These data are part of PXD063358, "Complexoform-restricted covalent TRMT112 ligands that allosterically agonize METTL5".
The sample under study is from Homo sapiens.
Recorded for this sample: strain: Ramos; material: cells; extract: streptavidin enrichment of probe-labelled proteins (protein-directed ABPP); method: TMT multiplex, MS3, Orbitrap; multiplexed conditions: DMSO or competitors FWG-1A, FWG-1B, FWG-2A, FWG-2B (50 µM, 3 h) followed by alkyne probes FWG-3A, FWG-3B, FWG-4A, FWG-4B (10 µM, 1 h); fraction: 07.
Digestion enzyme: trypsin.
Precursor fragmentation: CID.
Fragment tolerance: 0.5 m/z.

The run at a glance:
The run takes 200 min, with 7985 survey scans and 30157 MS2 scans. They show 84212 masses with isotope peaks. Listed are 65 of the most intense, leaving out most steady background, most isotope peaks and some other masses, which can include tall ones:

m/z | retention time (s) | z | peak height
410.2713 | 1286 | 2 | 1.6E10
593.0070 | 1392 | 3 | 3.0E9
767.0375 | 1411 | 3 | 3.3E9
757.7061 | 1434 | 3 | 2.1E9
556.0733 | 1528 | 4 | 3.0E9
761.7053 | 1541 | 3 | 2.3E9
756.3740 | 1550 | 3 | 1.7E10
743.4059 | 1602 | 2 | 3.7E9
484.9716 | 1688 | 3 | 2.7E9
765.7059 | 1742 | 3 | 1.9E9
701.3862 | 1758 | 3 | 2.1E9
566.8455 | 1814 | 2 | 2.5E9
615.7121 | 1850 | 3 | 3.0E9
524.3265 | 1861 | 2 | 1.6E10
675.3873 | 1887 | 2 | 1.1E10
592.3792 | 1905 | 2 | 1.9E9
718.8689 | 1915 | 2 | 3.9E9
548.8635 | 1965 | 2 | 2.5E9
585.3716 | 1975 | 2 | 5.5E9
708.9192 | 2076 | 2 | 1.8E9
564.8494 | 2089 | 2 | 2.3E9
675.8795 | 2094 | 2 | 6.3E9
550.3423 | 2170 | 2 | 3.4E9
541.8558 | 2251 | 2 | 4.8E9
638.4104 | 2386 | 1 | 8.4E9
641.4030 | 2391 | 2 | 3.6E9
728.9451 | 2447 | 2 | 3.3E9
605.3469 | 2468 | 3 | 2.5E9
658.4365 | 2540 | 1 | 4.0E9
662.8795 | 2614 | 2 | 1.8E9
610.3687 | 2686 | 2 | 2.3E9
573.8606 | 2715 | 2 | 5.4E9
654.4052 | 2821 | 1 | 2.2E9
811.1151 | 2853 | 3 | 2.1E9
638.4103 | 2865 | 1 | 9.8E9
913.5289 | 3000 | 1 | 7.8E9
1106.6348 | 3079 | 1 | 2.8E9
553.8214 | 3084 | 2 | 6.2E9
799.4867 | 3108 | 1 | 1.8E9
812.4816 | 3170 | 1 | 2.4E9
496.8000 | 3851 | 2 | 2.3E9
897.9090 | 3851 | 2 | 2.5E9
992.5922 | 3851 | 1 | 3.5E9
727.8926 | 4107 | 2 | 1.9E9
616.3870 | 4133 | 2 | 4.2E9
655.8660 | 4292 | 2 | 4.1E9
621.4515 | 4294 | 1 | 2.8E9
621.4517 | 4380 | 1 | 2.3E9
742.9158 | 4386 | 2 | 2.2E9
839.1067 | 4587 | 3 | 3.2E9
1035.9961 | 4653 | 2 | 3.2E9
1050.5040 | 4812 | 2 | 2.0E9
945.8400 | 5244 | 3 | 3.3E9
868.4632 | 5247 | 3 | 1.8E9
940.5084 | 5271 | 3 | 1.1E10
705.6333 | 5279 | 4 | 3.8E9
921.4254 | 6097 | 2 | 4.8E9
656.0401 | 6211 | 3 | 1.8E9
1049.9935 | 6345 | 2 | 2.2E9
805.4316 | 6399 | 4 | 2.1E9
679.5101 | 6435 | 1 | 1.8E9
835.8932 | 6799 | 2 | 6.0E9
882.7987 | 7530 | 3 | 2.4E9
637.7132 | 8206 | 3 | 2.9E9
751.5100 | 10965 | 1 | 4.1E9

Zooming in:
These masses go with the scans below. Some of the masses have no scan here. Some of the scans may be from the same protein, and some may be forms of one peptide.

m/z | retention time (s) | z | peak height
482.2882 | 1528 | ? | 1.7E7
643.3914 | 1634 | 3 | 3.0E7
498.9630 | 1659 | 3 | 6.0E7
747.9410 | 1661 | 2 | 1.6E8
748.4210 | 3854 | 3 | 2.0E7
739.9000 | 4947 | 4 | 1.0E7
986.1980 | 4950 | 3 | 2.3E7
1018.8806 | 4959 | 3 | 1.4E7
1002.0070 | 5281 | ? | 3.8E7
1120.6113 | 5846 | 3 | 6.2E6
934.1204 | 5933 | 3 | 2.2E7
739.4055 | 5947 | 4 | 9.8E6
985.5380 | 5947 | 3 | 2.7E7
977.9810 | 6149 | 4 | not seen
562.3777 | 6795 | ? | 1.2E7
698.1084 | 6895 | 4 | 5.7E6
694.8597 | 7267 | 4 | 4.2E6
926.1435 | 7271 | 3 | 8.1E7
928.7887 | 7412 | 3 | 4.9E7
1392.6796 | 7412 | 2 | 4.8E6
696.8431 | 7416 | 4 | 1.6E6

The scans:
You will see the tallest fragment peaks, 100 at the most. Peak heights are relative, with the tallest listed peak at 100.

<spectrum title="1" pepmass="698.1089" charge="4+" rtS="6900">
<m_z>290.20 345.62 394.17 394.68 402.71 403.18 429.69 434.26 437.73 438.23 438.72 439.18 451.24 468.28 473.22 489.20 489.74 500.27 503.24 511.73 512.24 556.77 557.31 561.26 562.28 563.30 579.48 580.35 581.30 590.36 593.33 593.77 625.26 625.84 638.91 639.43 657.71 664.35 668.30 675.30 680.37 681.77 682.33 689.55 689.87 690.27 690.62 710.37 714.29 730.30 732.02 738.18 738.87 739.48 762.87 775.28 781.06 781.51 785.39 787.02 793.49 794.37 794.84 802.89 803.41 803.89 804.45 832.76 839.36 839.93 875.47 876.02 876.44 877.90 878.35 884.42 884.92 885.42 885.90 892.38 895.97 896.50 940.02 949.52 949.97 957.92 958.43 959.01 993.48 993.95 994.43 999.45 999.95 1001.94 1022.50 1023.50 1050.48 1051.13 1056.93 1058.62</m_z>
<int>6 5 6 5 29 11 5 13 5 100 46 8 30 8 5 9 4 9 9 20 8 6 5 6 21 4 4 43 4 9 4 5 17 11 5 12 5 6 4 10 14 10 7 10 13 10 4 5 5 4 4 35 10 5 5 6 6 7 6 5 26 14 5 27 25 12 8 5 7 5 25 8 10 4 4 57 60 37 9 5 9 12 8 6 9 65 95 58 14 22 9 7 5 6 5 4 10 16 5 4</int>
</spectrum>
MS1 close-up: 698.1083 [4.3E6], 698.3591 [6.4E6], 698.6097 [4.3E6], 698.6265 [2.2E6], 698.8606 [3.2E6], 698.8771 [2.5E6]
Assignment: [TMTpro]-EQQNAFYEILHLPNLNEEQR (prob. 0.99)
Assignments: 434.26 [b1], 438.23 [b5++], 500.27 [y8++], 561.26 [y4], 562.28 [b2], 563.30 [b2 isotope], 625.26 [y10++], 675.30 [y5], 681.77 [y11++], 690.27 [b3], 738.18 [y12++], 802.89 [y13++], 875.47 [b5], 884.92 [y14++], 895.97 [b12++], 958.43 [y15++], 993.95 [y16++], 999.45 [y8], 1022.50 [b6], 1023.50 [b6 isotope], 1050.48 [y17++]

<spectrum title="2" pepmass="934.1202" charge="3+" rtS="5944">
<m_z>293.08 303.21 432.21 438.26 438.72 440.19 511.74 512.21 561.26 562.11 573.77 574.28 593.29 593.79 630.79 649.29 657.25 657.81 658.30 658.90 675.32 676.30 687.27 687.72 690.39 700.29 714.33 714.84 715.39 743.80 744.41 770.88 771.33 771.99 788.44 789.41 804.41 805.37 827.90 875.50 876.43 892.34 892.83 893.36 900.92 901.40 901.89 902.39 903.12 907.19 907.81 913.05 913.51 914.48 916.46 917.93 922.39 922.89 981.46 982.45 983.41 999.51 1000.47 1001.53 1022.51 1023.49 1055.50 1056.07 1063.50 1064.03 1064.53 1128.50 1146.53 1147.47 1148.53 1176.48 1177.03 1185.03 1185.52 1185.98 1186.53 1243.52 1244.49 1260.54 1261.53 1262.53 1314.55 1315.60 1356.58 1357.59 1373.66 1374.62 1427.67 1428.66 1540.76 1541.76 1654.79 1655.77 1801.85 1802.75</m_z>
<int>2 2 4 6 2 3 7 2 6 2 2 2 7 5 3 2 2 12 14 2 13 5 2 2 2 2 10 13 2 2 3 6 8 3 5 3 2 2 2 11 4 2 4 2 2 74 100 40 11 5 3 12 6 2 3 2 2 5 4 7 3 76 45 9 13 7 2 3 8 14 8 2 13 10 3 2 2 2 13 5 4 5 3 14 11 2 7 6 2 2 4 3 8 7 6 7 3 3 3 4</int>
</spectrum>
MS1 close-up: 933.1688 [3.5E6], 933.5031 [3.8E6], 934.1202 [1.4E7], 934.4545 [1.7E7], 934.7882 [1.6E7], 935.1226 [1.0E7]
Assignment: [TMTpro]-EQQNAFYEILNM[Oxidation]PNLNEEQR (prob. 0.99)
Assignments: 303.21 [y2], 432.21 [y3], 561.26 [y4], 562.11 [y4 isotope], 573.77 [y9++], 630.79 [y10++], 657.81 [b8++], 658.30 [y5-NH3], 675.32 [y5], 676.30 [y5 isotope], 690.39 [b3], 714.84 [b9++], 770.88 [b10++], 788.44 [y6], 789.41 [y6 isotope], 804.41 [b4], 875.50 [b5], 876.43 [b5 isotope], 901.89 [b12++], 902.39 [y7], 981.46 [y8-H2O], 982.45 [y8-NH3], 983.41 [y8-NH3 isotope], 999.51 [y8], 1000.47 [y8 isotope], 1022.51 [b6], 1023.49 [b6 isotope], 1056.07 [y17++], 1064.03 [b15++], 1146.53 [y9], 1147.47 [y9 isotope], 1185.52 [b7 or b17++], 1243.52 [y10-NH3], 1244.49 [y10-NH3 isotope], 1260.54 [y10], 1261.53 [y10 isotope], 1314.55 [b8], 1315.60 [b8 isotope], 1373.66 [y11], 1374.62 [y11 isotope], 1427.67 [b9], 1428.66 [b9 isotope], 1540.76 [b10], 1654.79 [b11], 1655.77 [b11 isotope], 1801.85 [b12]

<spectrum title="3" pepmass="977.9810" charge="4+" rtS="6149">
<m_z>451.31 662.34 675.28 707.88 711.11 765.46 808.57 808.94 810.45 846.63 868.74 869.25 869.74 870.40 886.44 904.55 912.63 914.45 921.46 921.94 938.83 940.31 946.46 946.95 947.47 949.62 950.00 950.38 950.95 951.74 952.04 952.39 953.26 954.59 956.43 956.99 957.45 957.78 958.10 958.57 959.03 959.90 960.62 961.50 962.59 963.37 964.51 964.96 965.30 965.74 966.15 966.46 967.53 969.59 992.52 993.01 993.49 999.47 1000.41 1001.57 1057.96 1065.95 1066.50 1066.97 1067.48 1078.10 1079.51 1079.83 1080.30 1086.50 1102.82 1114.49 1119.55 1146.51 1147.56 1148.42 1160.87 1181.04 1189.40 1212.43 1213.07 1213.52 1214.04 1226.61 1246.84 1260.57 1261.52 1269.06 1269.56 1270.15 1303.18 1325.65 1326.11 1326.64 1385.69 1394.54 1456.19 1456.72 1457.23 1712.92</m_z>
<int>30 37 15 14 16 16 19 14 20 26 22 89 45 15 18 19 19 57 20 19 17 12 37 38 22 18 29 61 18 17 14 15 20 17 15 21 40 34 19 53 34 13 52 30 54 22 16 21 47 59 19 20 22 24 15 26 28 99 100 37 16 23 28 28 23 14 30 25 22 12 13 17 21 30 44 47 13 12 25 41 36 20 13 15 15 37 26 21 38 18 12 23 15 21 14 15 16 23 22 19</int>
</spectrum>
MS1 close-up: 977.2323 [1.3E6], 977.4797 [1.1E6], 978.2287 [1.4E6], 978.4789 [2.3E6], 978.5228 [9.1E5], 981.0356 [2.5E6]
Assignment: [TMTpro]-ADN[Deamidated]NFNK[TMTpro]EQQNAFYEILNM[Oxidation]PNLNEEQR (prob. 0.20); alternatively [TMTpro]-ADNNFN[Deamidated]K[TMTpro]EQQNAFYEILNM[Oxidation]PNLNEEQR (prob. 0.20); alternatively [TMTpro]-ADNN[Deamidated]FNK[TMTpro]EQQNAFYEILNM[Oxidation]PNLNEEQR (prob. 0.20); alternatively [TMTpro]-ADNNFNK[TMTpro]EQQN[Deamidated]AFYEILNM[Oxidation]PNLNEEQR (prob. 0.15)
Assignments under the best match: 675.28 [y5], 808.57 [y13++], 957.45 [b11++], 992.52 [b12++], 999.47 [y8], 1066.50 [b13++], 1146.51 [y9], 1147.56 [b14++], 1212.43 [b15++], 1260.57 [y10], 1261.52 [y10 isotope], 1325.65 [b17++]

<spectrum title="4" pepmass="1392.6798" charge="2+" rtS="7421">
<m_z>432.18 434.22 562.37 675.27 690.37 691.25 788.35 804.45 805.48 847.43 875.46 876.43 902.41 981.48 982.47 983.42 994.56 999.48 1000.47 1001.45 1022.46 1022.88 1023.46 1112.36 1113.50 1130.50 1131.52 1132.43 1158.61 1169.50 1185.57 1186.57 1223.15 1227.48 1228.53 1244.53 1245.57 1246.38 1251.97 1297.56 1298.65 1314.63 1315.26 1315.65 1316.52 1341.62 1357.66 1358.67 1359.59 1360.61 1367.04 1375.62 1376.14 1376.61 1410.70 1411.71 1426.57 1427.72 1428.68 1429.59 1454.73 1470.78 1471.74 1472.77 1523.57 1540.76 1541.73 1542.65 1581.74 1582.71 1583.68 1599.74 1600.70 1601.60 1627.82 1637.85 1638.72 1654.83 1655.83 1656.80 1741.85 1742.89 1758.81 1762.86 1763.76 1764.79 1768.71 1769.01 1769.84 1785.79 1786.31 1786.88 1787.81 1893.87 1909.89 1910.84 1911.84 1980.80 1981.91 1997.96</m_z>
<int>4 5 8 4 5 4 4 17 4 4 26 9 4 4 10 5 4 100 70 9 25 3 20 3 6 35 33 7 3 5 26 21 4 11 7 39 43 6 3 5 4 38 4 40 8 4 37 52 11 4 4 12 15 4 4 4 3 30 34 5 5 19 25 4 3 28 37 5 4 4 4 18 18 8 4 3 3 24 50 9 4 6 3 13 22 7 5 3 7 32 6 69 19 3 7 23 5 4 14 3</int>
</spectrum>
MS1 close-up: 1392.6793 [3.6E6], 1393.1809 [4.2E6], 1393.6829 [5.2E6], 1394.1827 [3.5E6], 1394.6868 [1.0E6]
Against scan 2, this peptide measures about 15.99 Da lighter. The peaks in common include that scan's b9, b10, b11, y3, y5, y6, y7 and y8. Shifted by that mass: scan 2's b12 to 1785.79, y9 to 1130.50, y10 to 1244.53, y11 to 1357.66.
Assignment: [TMTpro]-EQQNAFYEILNMPNLNEEQR (prob. 0.99)
Assignments: 432.18 [y3], 434.22 [b1], 562.37 [b2], 675.27 [y5], 690.37 [b3], 788.35 [y6], 804.45 [b4], 805.48 [b4 isotope], 847.43 [a5], 875.46 [b5], 876.43 [b5 isotope], 902.41 [y7], 981.48 [y8-H2O], 982.47 [y8-NH3], 983.42 [y8-NH3 isotope], 994.56 [a6], 999.48 [y8], 1000.47 [y8 isotope], 1022.46 [b6], 1113.50 [y9-NH3], 1130.50 [y9], 1185.57 [b7], 1186.57 [b7 isotope], 1227.48 [y10-NH3], 1228.53 [y10-NH3 isotope], 1244.53 [y10], 1297.56 [b8-NH3], 1298.65 [b8-NH3 isotope], 1314.63 [b8], 1357.66 [y11], 1410.70 [b9-NH3], 1411.71 [b9-NH3 isotope], 1427.72 [b9], 1470.78 [y12], 1540.76 [b10], 1581.74 [y13-H2O], 1599.74 [y13], 1600.70 [y13 isotope], 1637.85 [b11-NH3], 1638.72 [b11-NH3 isotope], 1654.83 [b11], 1762.86 [y14], 1785.79 [b12], 1909.89 [y15]

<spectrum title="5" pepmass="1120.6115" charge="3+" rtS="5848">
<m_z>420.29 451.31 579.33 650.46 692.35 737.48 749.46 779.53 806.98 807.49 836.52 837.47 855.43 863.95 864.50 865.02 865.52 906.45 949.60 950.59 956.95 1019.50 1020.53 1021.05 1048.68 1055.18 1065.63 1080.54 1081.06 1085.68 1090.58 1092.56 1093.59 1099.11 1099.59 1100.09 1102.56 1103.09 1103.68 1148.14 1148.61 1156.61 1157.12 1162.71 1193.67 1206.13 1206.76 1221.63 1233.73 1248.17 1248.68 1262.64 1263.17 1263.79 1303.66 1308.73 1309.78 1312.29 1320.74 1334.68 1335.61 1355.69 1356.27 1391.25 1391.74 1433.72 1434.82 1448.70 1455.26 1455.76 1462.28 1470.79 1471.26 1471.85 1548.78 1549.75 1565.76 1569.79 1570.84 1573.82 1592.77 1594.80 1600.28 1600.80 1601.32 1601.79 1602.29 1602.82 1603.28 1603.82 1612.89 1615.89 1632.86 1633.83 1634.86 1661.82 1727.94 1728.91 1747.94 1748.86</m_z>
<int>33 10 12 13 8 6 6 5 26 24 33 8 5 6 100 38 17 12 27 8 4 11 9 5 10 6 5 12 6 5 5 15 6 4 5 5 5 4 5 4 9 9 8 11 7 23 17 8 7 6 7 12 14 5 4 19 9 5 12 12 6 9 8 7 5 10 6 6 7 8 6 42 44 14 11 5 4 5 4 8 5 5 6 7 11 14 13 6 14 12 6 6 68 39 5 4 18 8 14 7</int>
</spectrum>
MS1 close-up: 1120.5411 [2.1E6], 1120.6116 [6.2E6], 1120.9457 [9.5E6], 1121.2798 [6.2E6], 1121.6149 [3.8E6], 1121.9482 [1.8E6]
Assignment: [TMTpro]-N[Deamidated]GFIQSLK[TMTpro]DDPSQSANVLGEAQK[TMTpro] (prob. 0.95)
Assignments: 420.29 [b1], 451.31 [y1], 579.33 [y2], 650.46 [y3], 737.48 [b4], 749.46 [b8++], 779.53 [y4], 806.98 [b9++], 836.52 [y5], 837.47 [y5 isotope], 864.50 [b10++], 949.60 [y6], 950.59 [y6 isotope], 1048.68 [y7], 1065.63 [b7], 1090.58 [b15-H2O++], 1099.59 [b15++], 1148.61 [y16++], 1156.61 [b16++], 1162.71 [y8], 1206.13 [b17++], 1233.73 [y9], 1248.17 [y18++], 1263.17 [b18++], 1312.29 [y19++], 1320.74 [y10], 1355.69 [b20++], 1391.25 [b21++], 1448.70 [y11], 1455.26 [b22++], 1471.26 [y22++], 1612.89 [b9], 1615.89 [y13-NH3], 1632.86 [y13], 1633.83 [y13 isotope], 1727.94 [b10], 1728.91 [b10 isotope], 1747.94 [y14], 1748.86 [y14 isotope]

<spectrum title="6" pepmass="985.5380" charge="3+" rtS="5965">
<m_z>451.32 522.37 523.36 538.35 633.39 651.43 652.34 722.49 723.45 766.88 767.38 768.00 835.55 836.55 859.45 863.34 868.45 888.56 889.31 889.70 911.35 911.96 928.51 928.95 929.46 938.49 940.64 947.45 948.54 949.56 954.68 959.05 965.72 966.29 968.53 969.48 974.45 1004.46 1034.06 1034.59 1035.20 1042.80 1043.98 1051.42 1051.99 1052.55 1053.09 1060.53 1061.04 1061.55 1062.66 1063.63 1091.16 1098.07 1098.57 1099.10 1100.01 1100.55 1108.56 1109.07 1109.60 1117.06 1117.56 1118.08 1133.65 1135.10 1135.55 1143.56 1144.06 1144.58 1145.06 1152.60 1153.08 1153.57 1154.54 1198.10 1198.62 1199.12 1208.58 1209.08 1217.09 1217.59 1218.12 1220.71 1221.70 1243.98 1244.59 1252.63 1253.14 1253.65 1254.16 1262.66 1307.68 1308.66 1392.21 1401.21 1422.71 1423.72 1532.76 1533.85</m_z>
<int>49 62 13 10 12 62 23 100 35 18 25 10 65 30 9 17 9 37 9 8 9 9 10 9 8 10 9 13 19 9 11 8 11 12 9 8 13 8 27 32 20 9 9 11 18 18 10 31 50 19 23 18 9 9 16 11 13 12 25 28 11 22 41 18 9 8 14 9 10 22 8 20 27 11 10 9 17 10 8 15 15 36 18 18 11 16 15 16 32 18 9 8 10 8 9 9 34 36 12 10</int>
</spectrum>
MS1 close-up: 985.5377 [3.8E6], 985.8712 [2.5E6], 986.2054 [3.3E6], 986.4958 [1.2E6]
Assignment: NGFIQSLK[TMTpro]DDPSQSANLLAEAK[TMTpro] (prob. 0.99)
Assignments: 451.32 [y1], 522.37 [y2], 523.36 [y2 isotope], 633.39 [y3-H2O], 651.43 [y3], 652.34 [y3 isotope], 722.49 [y4], 723.45 [y4 isotope], 766.88 [y12++], 835.55 [y5], 836.55 [y5 isotope], 948.54 [y6], 949.56 [y6 isotope], 1061.04 [b17++], 1062.66 [y7], 1063.63 [y7 isotope], 1098.07 [y15++], 1117.56 [b18++], 1133.65 [y8], 1152.60 [b19++], 1198.10 [y17++], 1217.59 [b20++], 1220.71 [y9], 1221.70 [y9 isotope], 1253.14 [b21++], 1307.68 [b9], 1308.66 [b9 isotope], 1392.21 [y20++], 1422.71 [b10], 1423.72 [b10 isotope]

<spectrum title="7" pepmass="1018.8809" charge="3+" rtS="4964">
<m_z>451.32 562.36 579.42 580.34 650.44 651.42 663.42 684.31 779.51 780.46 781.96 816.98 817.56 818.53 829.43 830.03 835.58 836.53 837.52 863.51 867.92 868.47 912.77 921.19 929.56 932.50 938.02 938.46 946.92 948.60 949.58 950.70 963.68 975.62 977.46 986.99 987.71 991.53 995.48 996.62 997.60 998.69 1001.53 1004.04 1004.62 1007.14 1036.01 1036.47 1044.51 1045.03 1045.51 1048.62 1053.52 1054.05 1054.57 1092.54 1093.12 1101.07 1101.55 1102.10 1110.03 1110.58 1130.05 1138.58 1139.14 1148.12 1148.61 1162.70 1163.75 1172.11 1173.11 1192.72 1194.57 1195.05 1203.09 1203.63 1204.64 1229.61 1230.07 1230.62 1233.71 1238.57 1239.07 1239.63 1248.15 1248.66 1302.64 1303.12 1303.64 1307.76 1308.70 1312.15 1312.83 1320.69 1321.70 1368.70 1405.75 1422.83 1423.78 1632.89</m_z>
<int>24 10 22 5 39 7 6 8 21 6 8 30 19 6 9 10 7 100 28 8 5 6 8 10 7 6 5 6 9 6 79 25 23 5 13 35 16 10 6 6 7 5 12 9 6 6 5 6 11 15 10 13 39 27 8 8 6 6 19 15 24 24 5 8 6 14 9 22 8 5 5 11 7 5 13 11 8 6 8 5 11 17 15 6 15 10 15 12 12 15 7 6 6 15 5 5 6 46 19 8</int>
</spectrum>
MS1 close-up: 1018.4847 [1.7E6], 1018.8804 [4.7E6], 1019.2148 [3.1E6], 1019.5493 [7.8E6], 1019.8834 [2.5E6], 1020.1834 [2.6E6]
Relative to scan 5, this peptide measures about 305.19 Da lighter. The peaks in common include that scan's y7, y8, y9, y10, y13, y16++, y18++ and y19++. Shifted by that mass, divided by the ion's charge: that scan's b9 to 1307.76, b10 to 1422.83, b15++ to 946.92, b16++ to 1004.04, b17++ to 1053.52.
Assignment: NGFIQSLK[TMTpro]DDPSQSANVLGEAQK[TMTpro] (prob. 0.99)
Assignments: 451.32 [y1], 562.36 [y2-NH3], 579.42 [y2], 580.34 [y2 isotope], 650.44 [y3], 651.42 [y3 isotope], 779.51 [y4], 780.46 [y4 isotope], 816.98 [y13++], 836.53 [y5], 837.52 [y5 isotope], 867.92 [b13++], 938.02 [b15-H2O++], 946.92 [b15++], 949.58 [y6], 950.70 [y6 isotope], 1004.04 [b16++], 1048.62 [y7], 1053.52 [b17++], 1101.07 [b18-H2O++], 1110.03 [b18++], 1138.58 [b19++], 1148.12 [y16++], 1162.70 [y8], 1163.75 [y8 isotope], 1192.72 [b8], 1203.09 [b20++], 1229.61 [b21-H2O++], 1233.71 [y9], 1238.57 [b21++], 1248.15 [y18++], 1302.64 [b22++], 1307.76 [b9], 1308.70 [b9 isotope], 1312.15 [y19++], 1320.69 [y10], 1321.70 [y10 isotope], 1368.70 [y20++], 1405.75 [b10-NH3], 1422.83 [b10], 1423.78 [b10 isotope], 1632.89 [y13]

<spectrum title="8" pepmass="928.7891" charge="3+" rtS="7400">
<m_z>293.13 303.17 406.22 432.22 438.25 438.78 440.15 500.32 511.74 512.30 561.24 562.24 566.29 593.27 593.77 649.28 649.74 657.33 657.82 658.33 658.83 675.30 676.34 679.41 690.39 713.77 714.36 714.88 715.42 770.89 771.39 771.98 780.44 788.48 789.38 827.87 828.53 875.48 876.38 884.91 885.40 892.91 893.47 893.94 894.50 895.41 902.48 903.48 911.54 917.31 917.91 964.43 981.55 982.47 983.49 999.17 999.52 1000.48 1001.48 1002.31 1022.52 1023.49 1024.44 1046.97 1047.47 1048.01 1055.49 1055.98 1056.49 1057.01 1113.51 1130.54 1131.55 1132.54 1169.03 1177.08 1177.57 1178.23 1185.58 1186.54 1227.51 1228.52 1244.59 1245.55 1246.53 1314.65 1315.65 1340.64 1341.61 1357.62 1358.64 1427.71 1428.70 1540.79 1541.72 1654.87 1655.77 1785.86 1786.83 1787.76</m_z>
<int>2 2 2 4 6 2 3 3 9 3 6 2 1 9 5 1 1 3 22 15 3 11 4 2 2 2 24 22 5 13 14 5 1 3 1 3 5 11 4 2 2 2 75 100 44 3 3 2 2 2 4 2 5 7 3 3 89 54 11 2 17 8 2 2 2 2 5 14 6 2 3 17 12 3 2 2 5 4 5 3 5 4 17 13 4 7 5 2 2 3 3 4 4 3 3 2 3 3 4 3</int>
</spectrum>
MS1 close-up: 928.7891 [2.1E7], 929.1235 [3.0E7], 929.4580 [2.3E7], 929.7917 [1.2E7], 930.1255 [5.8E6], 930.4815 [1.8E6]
The same neutral mass as scan 4, at another charge and at about the same time. Recurring here: that scan's y3, y5, y6, y7, y8, y9, y10 and y11.
Assignment: [TMTpro]-EQQNAFYEILNMPNLNEEQR (prob. 0.99)
Assignments: 303.17 [y2], 432.22 [y3], 500.32 [y8++], 511.74 [b6++], 561.24 [y4], 593.27 [b7++], 657.33 [y5-H2O], 657.82 [b8++], 658.33 [y5-NH3], 675.30 [y5], 676.34 [y5 isotope], 679.41 [y11++], 690.39 [b3], 714.36 [b9++], 770.89 [b10++], 788.48 [y6], 789.38 [y6 isotope], 827.87 [b11++], 875.48 [b5], 876.38 [b5 isotope], 885.40 [y7-NH3], 893.94 [b12++], 902.48 [y7], 903.48 [y7 isotope], 981.55 [y8-H2O], 999.17 [b14++], 999.52 [y8], 1000.48 [y8 isotope], 1022.52 [b6], 1023.49 [b6 isotope], 1055.98 [b15++], 1113.51 [y9-NH3], 1130.54 [y9], 1131.55 [y9 isotope], 1177.08 [b17++], 1185.58 [b7], 1186.54 [b7 isotope], 1244.59 [y10], 1245.55 [y10 isotope], 1314.65 [b8], 1315.65 [b8 isotope], 1357.62 [y11], 1358.64 [y11 isotope], 1427.71 [b9], 1428.70 [b9 isotope], 1540.79 [b10], 1541.72 [b10 isotope], 1654.87 [b11], 1655.77 [b11 isotope], 1785.86 [b12], 1786.83 [b12 isotope]

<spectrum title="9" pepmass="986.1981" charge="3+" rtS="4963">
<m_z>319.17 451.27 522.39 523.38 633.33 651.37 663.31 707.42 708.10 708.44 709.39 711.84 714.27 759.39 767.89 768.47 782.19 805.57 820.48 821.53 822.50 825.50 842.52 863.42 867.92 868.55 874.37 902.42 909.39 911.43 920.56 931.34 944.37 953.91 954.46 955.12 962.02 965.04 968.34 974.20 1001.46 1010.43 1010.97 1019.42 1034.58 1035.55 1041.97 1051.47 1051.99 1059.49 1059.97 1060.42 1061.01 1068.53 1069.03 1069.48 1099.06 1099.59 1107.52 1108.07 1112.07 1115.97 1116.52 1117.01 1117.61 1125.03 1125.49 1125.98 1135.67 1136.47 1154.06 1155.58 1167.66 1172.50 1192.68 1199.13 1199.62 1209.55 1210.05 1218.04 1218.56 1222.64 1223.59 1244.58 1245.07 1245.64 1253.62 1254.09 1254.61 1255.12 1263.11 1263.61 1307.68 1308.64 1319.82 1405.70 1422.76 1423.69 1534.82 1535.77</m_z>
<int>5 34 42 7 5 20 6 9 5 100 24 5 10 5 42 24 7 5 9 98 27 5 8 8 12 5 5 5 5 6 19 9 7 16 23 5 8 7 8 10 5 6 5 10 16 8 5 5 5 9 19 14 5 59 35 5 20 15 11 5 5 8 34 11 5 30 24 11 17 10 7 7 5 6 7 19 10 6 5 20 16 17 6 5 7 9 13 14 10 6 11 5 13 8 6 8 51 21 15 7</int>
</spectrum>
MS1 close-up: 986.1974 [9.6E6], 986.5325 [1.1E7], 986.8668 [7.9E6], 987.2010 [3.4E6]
Assignment: NGFIQSLK[TMTpro]DDPSQSTNVLGEAK[TMTpro] (prob. 0.99)
Assignments: 319.17 [b3], 451.27 [y1], 522.39 [y2], 523.38 [y2 isotope], 633.33 [y3-H2O], 651.37 [y3], 708.44 [y4], 709.39 [y4 isotope], 711.84 [b10++], 767.89 [y12++], 821.53 [y5], 822.50 [y5 isotope], 825.50 [y13++], 842.52 [y18+++], 867.92 [b13++], 911.43 [b14++], 920.56 [y6], 962.02 [b15++], 1019.42 [b16++], 1034.58 [y7], 1035.55 [y7 isotope], 1059.49 [b17-H2O++], 1068.53 [b17++], 1099.06 [y15++], 1125.03 [b18++], 1135.67 [y8], 1155.58 [y16++], 1192.68 [b8], 1199.13 [y17++], 1218.04 [b20++], 1222.64 [y9], 1223.59 [y9 isotope], 1253.62 [b21++], 1263.11 [y18++], 1307.68 [b9], 1308.64 [b9 isotope], 1319.82 [y19++], 1405.70 [b10-NH3], 1422.76 [b10], 1423.69 [b10 isotope], 1534.82 [y12], 1535.77 [y12 isotope]

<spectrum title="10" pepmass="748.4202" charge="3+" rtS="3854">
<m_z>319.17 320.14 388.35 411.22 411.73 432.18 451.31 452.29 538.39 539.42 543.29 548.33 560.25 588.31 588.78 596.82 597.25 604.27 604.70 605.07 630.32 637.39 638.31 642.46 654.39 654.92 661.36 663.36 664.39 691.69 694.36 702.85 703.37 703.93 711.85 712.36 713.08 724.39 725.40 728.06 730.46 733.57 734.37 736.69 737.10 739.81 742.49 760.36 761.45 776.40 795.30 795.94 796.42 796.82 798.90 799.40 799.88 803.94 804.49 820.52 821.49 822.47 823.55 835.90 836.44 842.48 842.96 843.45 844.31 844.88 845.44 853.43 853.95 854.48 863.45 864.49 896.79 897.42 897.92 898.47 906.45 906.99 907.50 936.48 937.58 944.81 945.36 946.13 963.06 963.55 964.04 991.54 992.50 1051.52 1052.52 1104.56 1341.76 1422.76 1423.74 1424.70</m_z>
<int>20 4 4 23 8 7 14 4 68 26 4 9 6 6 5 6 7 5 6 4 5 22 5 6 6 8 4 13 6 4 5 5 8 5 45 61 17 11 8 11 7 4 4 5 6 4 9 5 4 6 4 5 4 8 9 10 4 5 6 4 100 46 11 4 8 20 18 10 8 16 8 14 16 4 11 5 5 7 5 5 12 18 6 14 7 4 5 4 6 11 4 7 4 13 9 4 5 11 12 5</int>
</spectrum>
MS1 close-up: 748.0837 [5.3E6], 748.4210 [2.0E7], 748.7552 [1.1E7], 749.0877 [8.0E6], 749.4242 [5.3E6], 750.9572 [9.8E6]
Assignment: NGFIQSLK[TMTpro]DDPSVSK[TMTpro] (prob. 0.99)
Assignments: 319.17 [b3], 411.22 [y5++], 432.18 [b4], 451.31 [y1], 452.29 [y1 isotope], 538.39 [y2], 539.42 [y2 isotope], 543.29 [b5-NH3], 560.25 [b5], 596.82 [b8++], 630.32 [b6-NH3], 637.39 [y3], 638.31 [y3 isotope], 654.39 [b9++], 712.36 [b10++], 724.39 [y4], 799.40 [y9++], 803.94 [b12++], 821.49 [y5], 822.47 [y5 isotope], 842.48 [y10++], 844.88 [b13-NH3++ or b13-H2O++], 853.95 [b13++], 906.99 [y11++], 936.48 [y6], 937.58 [y6 isotope], 963.55 [y12++], 1051.52 [y7], 1052.52 [y7 isotope], 1422.76 [b10], 1423.74 [b10 isotope]

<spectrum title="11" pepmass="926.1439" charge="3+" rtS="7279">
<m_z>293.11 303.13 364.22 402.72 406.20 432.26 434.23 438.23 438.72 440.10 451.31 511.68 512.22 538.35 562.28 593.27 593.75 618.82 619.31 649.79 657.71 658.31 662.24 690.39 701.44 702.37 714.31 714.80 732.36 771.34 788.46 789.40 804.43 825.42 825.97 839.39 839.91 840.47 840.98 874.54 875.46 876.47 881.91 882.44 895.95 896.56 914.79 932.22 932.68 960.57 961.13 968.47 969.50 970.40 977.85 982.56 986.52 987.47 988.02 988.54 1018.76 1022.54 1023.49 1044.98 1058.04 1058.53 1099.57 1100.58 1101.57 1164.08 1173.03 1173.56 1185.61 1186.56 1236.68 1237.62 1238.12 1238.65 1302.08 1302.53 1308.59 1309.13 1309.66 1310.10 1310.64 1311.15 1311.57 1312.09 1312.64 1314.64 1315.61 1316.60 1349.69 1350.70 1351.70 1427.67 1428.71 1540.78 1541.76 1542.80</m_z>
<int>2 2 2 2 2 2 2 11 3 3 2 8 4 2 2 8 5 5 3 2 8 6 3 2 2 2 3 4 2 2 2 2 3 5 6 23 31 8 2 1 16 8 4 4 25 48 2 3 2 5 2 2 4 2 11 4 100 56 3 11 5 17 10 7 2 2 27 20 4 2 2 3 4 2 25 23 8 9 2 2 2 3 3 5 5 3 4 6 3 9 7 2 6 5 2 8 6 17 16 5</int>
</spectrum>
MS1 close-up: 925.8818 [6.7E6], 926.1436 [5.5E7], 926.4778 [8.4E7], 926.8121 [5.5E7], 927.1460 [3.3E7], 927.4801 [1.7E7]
Assignment: [TMTpro]-EQQNAFYEILHLPNLTEEQR (prob. 0.99)
Assignments: 303.13 [y2], 432.26 [y3], 434.23 [b1], 438.23 [b5++], 562.28 [b2], 618.82 [y10++], 662.24 [y5], 690.39 [b3], 804.43 [b4], 839.91 [b11++], 875.46 [b5], 876.47 [b5 isotope], 895.95 [b12++], 968.47 [y8-H2O], 969.50 [y8-NH3], 970.40 [y8-NH3 isotope], 986.52 [y8], 987.47 [y8 isotope], 1022.54 [b6], 1023.49 [b6 isotope], 1099.57 [y9], 1100.58 [y9 isotope], 1185.61 [b7], 1186.56 [b7 isotope], 1236.68 [y10], 1238.12 [b18++], 1314.64 [b8], 1315.61 [b8 isotope], 1349.69 [y11], 1350.70 [y11 isotope], 1427.67 [b9], 1428.71 [b9 isotope], 1540.78 [b10], 1541.76 [b10 isotope]

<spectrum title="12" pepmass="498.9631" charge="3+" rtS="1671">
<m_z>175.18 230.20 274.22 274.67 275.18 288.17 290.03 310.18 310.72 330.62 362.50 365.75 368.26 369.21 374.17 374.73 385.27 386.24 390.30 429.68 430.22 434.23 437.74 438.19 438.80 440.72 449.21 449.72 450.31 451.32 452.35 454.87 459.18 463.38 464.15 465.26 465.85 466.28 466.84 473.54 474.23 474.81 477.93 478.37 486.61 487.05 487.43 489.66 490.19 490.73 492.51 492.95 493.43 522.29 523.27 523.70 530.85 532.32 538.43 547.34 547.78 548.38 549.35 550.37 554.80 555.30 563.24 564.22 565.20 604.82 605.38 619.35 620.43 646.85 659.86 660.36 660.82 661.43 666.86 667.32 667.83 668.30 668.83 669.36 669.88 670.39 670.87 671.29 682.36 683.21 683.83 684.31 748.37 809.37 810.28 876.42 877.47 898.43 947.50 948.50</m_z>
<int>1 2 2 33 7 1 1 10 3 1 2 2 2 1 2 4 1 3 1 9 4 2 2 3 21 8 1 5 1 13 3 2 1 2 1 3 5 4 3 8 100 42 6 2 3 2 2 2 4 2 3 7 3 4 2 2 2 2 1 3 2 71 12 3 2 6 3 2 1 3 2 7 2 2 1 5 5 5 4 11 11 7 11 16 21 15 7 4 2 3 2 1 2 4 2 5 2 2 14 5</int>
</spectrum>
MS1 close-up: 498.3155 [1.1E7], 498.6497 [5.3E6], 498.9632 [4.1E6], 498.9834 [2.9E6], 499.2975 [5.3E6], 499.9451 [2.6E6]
Assignment: [TMTpro]-LNESQAPK[TMTpro] (prob. 0.98)
Assignments: 274.67 [y2++], 310.18 [y3++], 429.68 [b5-H2O++], 438.80 [b5++], 451.32 [y1], 452.35 [y1 isotope], 474.23 [b6++], 548.38 [y2], 549.35 [y2 isotope], 619.35 [y3], 620.43 [y3 isotope], 748.37 [b4], 876.42 [b5], 877.47 [b5 isotope], 947.50 [b6], 948.50 [b6 isotope]

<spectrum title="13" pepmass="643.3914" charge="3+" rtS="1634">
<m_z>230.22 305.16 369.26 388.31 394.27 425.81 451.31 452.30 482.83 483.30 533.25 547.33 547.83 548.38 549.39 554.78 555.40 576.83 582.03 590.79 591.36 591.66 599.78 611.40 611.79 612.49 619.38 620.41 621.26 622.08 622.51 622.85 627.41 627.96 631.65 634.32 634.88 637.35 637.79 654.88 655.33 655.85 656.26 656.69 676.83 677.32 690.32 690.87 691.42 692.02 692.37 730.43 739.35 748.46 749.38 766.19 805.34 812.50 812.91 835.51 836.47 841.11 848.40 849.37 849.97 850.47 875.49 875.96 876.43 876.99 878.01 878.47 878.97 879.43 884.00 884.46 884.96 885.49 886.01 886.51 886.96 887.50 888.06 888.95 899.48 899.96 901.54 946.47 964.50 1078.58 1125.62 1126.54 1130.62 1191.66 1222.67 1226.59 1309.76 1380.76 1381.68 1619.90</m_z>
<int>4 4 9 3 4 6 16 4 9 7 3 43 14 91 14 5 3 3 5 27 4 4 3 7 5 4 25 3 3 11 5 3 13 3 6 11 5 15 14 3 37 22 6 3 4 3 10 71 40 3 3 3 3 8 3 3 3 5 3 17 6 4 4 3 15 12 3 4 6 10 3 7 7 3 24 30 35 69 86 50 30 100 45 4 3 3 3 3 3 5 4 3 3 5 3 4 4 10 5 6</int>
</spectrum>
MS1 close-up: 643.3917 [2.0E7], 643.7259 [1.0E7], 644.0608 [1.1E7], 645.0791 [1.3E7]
Compared with scan 12, the neutral mass is about 433.28 Da heavier. Recurring here: that scan's y1, y2 and y3. Shifted by that mass, divided by the ion's charge: scan 12's b5 to 1309.76 (b6 here), b5++ to 655.33 (b6++ here), b6 to 1380.76 (b7 here), b6++ to 690.87 (b7++ here).
Assignment: [TMTpro]-K[TMTpro]LNESQ[Deamidated]APK[TMTpro] (prob. 0.99)
Assignments: 369.26 [b1++], 451.31 [y1], 452.30 [y1 isotope], 482.83 [y6++ or b3++], 547.33 [b4++], 548.38 [y2], 549.39 [y2 isotope], 590.79 [b5++], 619.38 [y3], 620.41 [y3 isotope], 637.35 [precursor-H2O+++], 655.33 [b6++], 690.87 [b7++], 748.46 [y4], 749.38 [y4 isotope], 835.51 [y5], 836.47 [y5 isotope], 850.47 [b2], 1078.58 [y7], 1191.66 [y8], 1309.76 [b6], 1380.76 [b7], 1381.68 [b7 isotope]

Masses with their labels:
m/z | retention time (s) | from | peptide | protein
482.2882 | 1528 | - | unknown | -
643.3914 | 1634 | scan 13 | [TMTpro]-K[TMTpro]LNESQ[Deamidated]APK[TMTpro] | spa of Staphylococcus aureus, a contaminant
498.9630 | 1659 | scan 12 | [TMTpro]-LNESQAPK[TMTpro] | spa of Staphylococcus aureus, a contaminant
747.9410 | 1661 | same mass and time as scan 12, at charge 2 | [TMTpro]-LNESQAPK[TMTpro] | spa of Staphylococcus aureus, a contaminant
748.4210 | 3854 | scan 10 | NGFIQSLK[TMTpro]DDPSVSK[TMTpro] | spa of Staphylococcus aureus, a contaminant
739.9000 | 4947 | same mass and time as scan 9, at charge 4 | NGFIQSLK[TMTpro]DDPSQSTNVLGEAK[TMTpro] | spa of Staphylococcus aureus, a contaminant
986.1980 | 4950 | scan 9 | NGFIQSLK[TMTpro]DDPSQSTNVLGEAK[TMTpro] | spa of Staphylococcus aureus, a contaminant
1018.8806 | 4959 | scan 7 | NGFIQSLK[TMTpro]DDPSQSANVLGEAQK[TMTpro] | spa of Staphylococcus aureus, a contaminant
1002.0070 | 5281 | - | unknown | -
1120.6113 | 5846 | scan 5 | [TMTpro]-N[Deamidated]GFIQSLK[TMTpro]DDPSQSANVLGEAQK[TMTpro] | spa of Staphylococcus aureus, a contaminant
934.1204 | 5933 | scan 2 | [TMTpro]-EQQNAFYEILNM[Oxidation]PNLNEEQR | spa of Staphylococcus aureus, a contaminant
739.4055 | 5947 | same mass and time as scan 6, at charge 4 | NGFIQSLK[TMTpro]DDPSQSANLLAEAK[TMTpro] | spa of Staphylococcus aureus, a contaminant
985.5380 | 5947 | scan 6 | NGFIQSLK[TMTpro]DDPSQSANLLAEAK[TMTpro] | spa of Staphylococcus aureus, a contaminant
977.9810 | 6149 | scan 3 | [TMTpro]-ADN[Deamidated]NFNK[TMTpro]EQQNAFYEILNM[Oxidation]PNLNEEQR (only a guess) | spa of Staphylococcus aureus, a contaminant, if the peptide is right
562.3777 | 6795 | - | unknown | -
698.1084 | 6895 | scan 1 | [TMTpro]-EQQNAFYEILHLPNLNEEQR | spa of Staphylococcus aureus, a contaminant
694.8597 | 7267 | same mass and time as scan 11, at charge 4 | [TMTpro]-EQQNAFYEILHLPNLTEEQR | spa of Staphylococcus aureus, a contaminant
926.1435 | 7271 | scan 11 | [TMTpro]-EQQNAFYEILHLPNLTEEQR | spa of Staphylococcus aureus, a contaminant
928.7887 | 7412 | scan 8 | [TMTpro]-EQQNAFYEILNMPNLNEEQR | spa of Staphylococcus aureus, a contaminant
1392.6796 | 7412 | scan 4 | [TMTpro]-EQQNAFYEILNMPNLNEEQR | spa of Staphylococcus aureus, a contaminant
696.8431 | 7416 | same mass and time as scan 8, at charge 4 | [TMTpro]-EQQNAFYEILNMPNLNEEQR | spa of Staphylococcus aureus, a contaminant

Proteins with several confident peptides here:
- Scans 1, 2, 4, 5, 6, 7, 8, 9, 10, 11, 12 and 13: 9 peptides of Immunoglobulin G-binding protein A (spa, P38507, Staphylococcus aureus), a common contaminant. These scans cover residues 62-84, 123-153, 161-202, 219-238 and 277-311 of its 508 residues. Scan 3 may belong here too.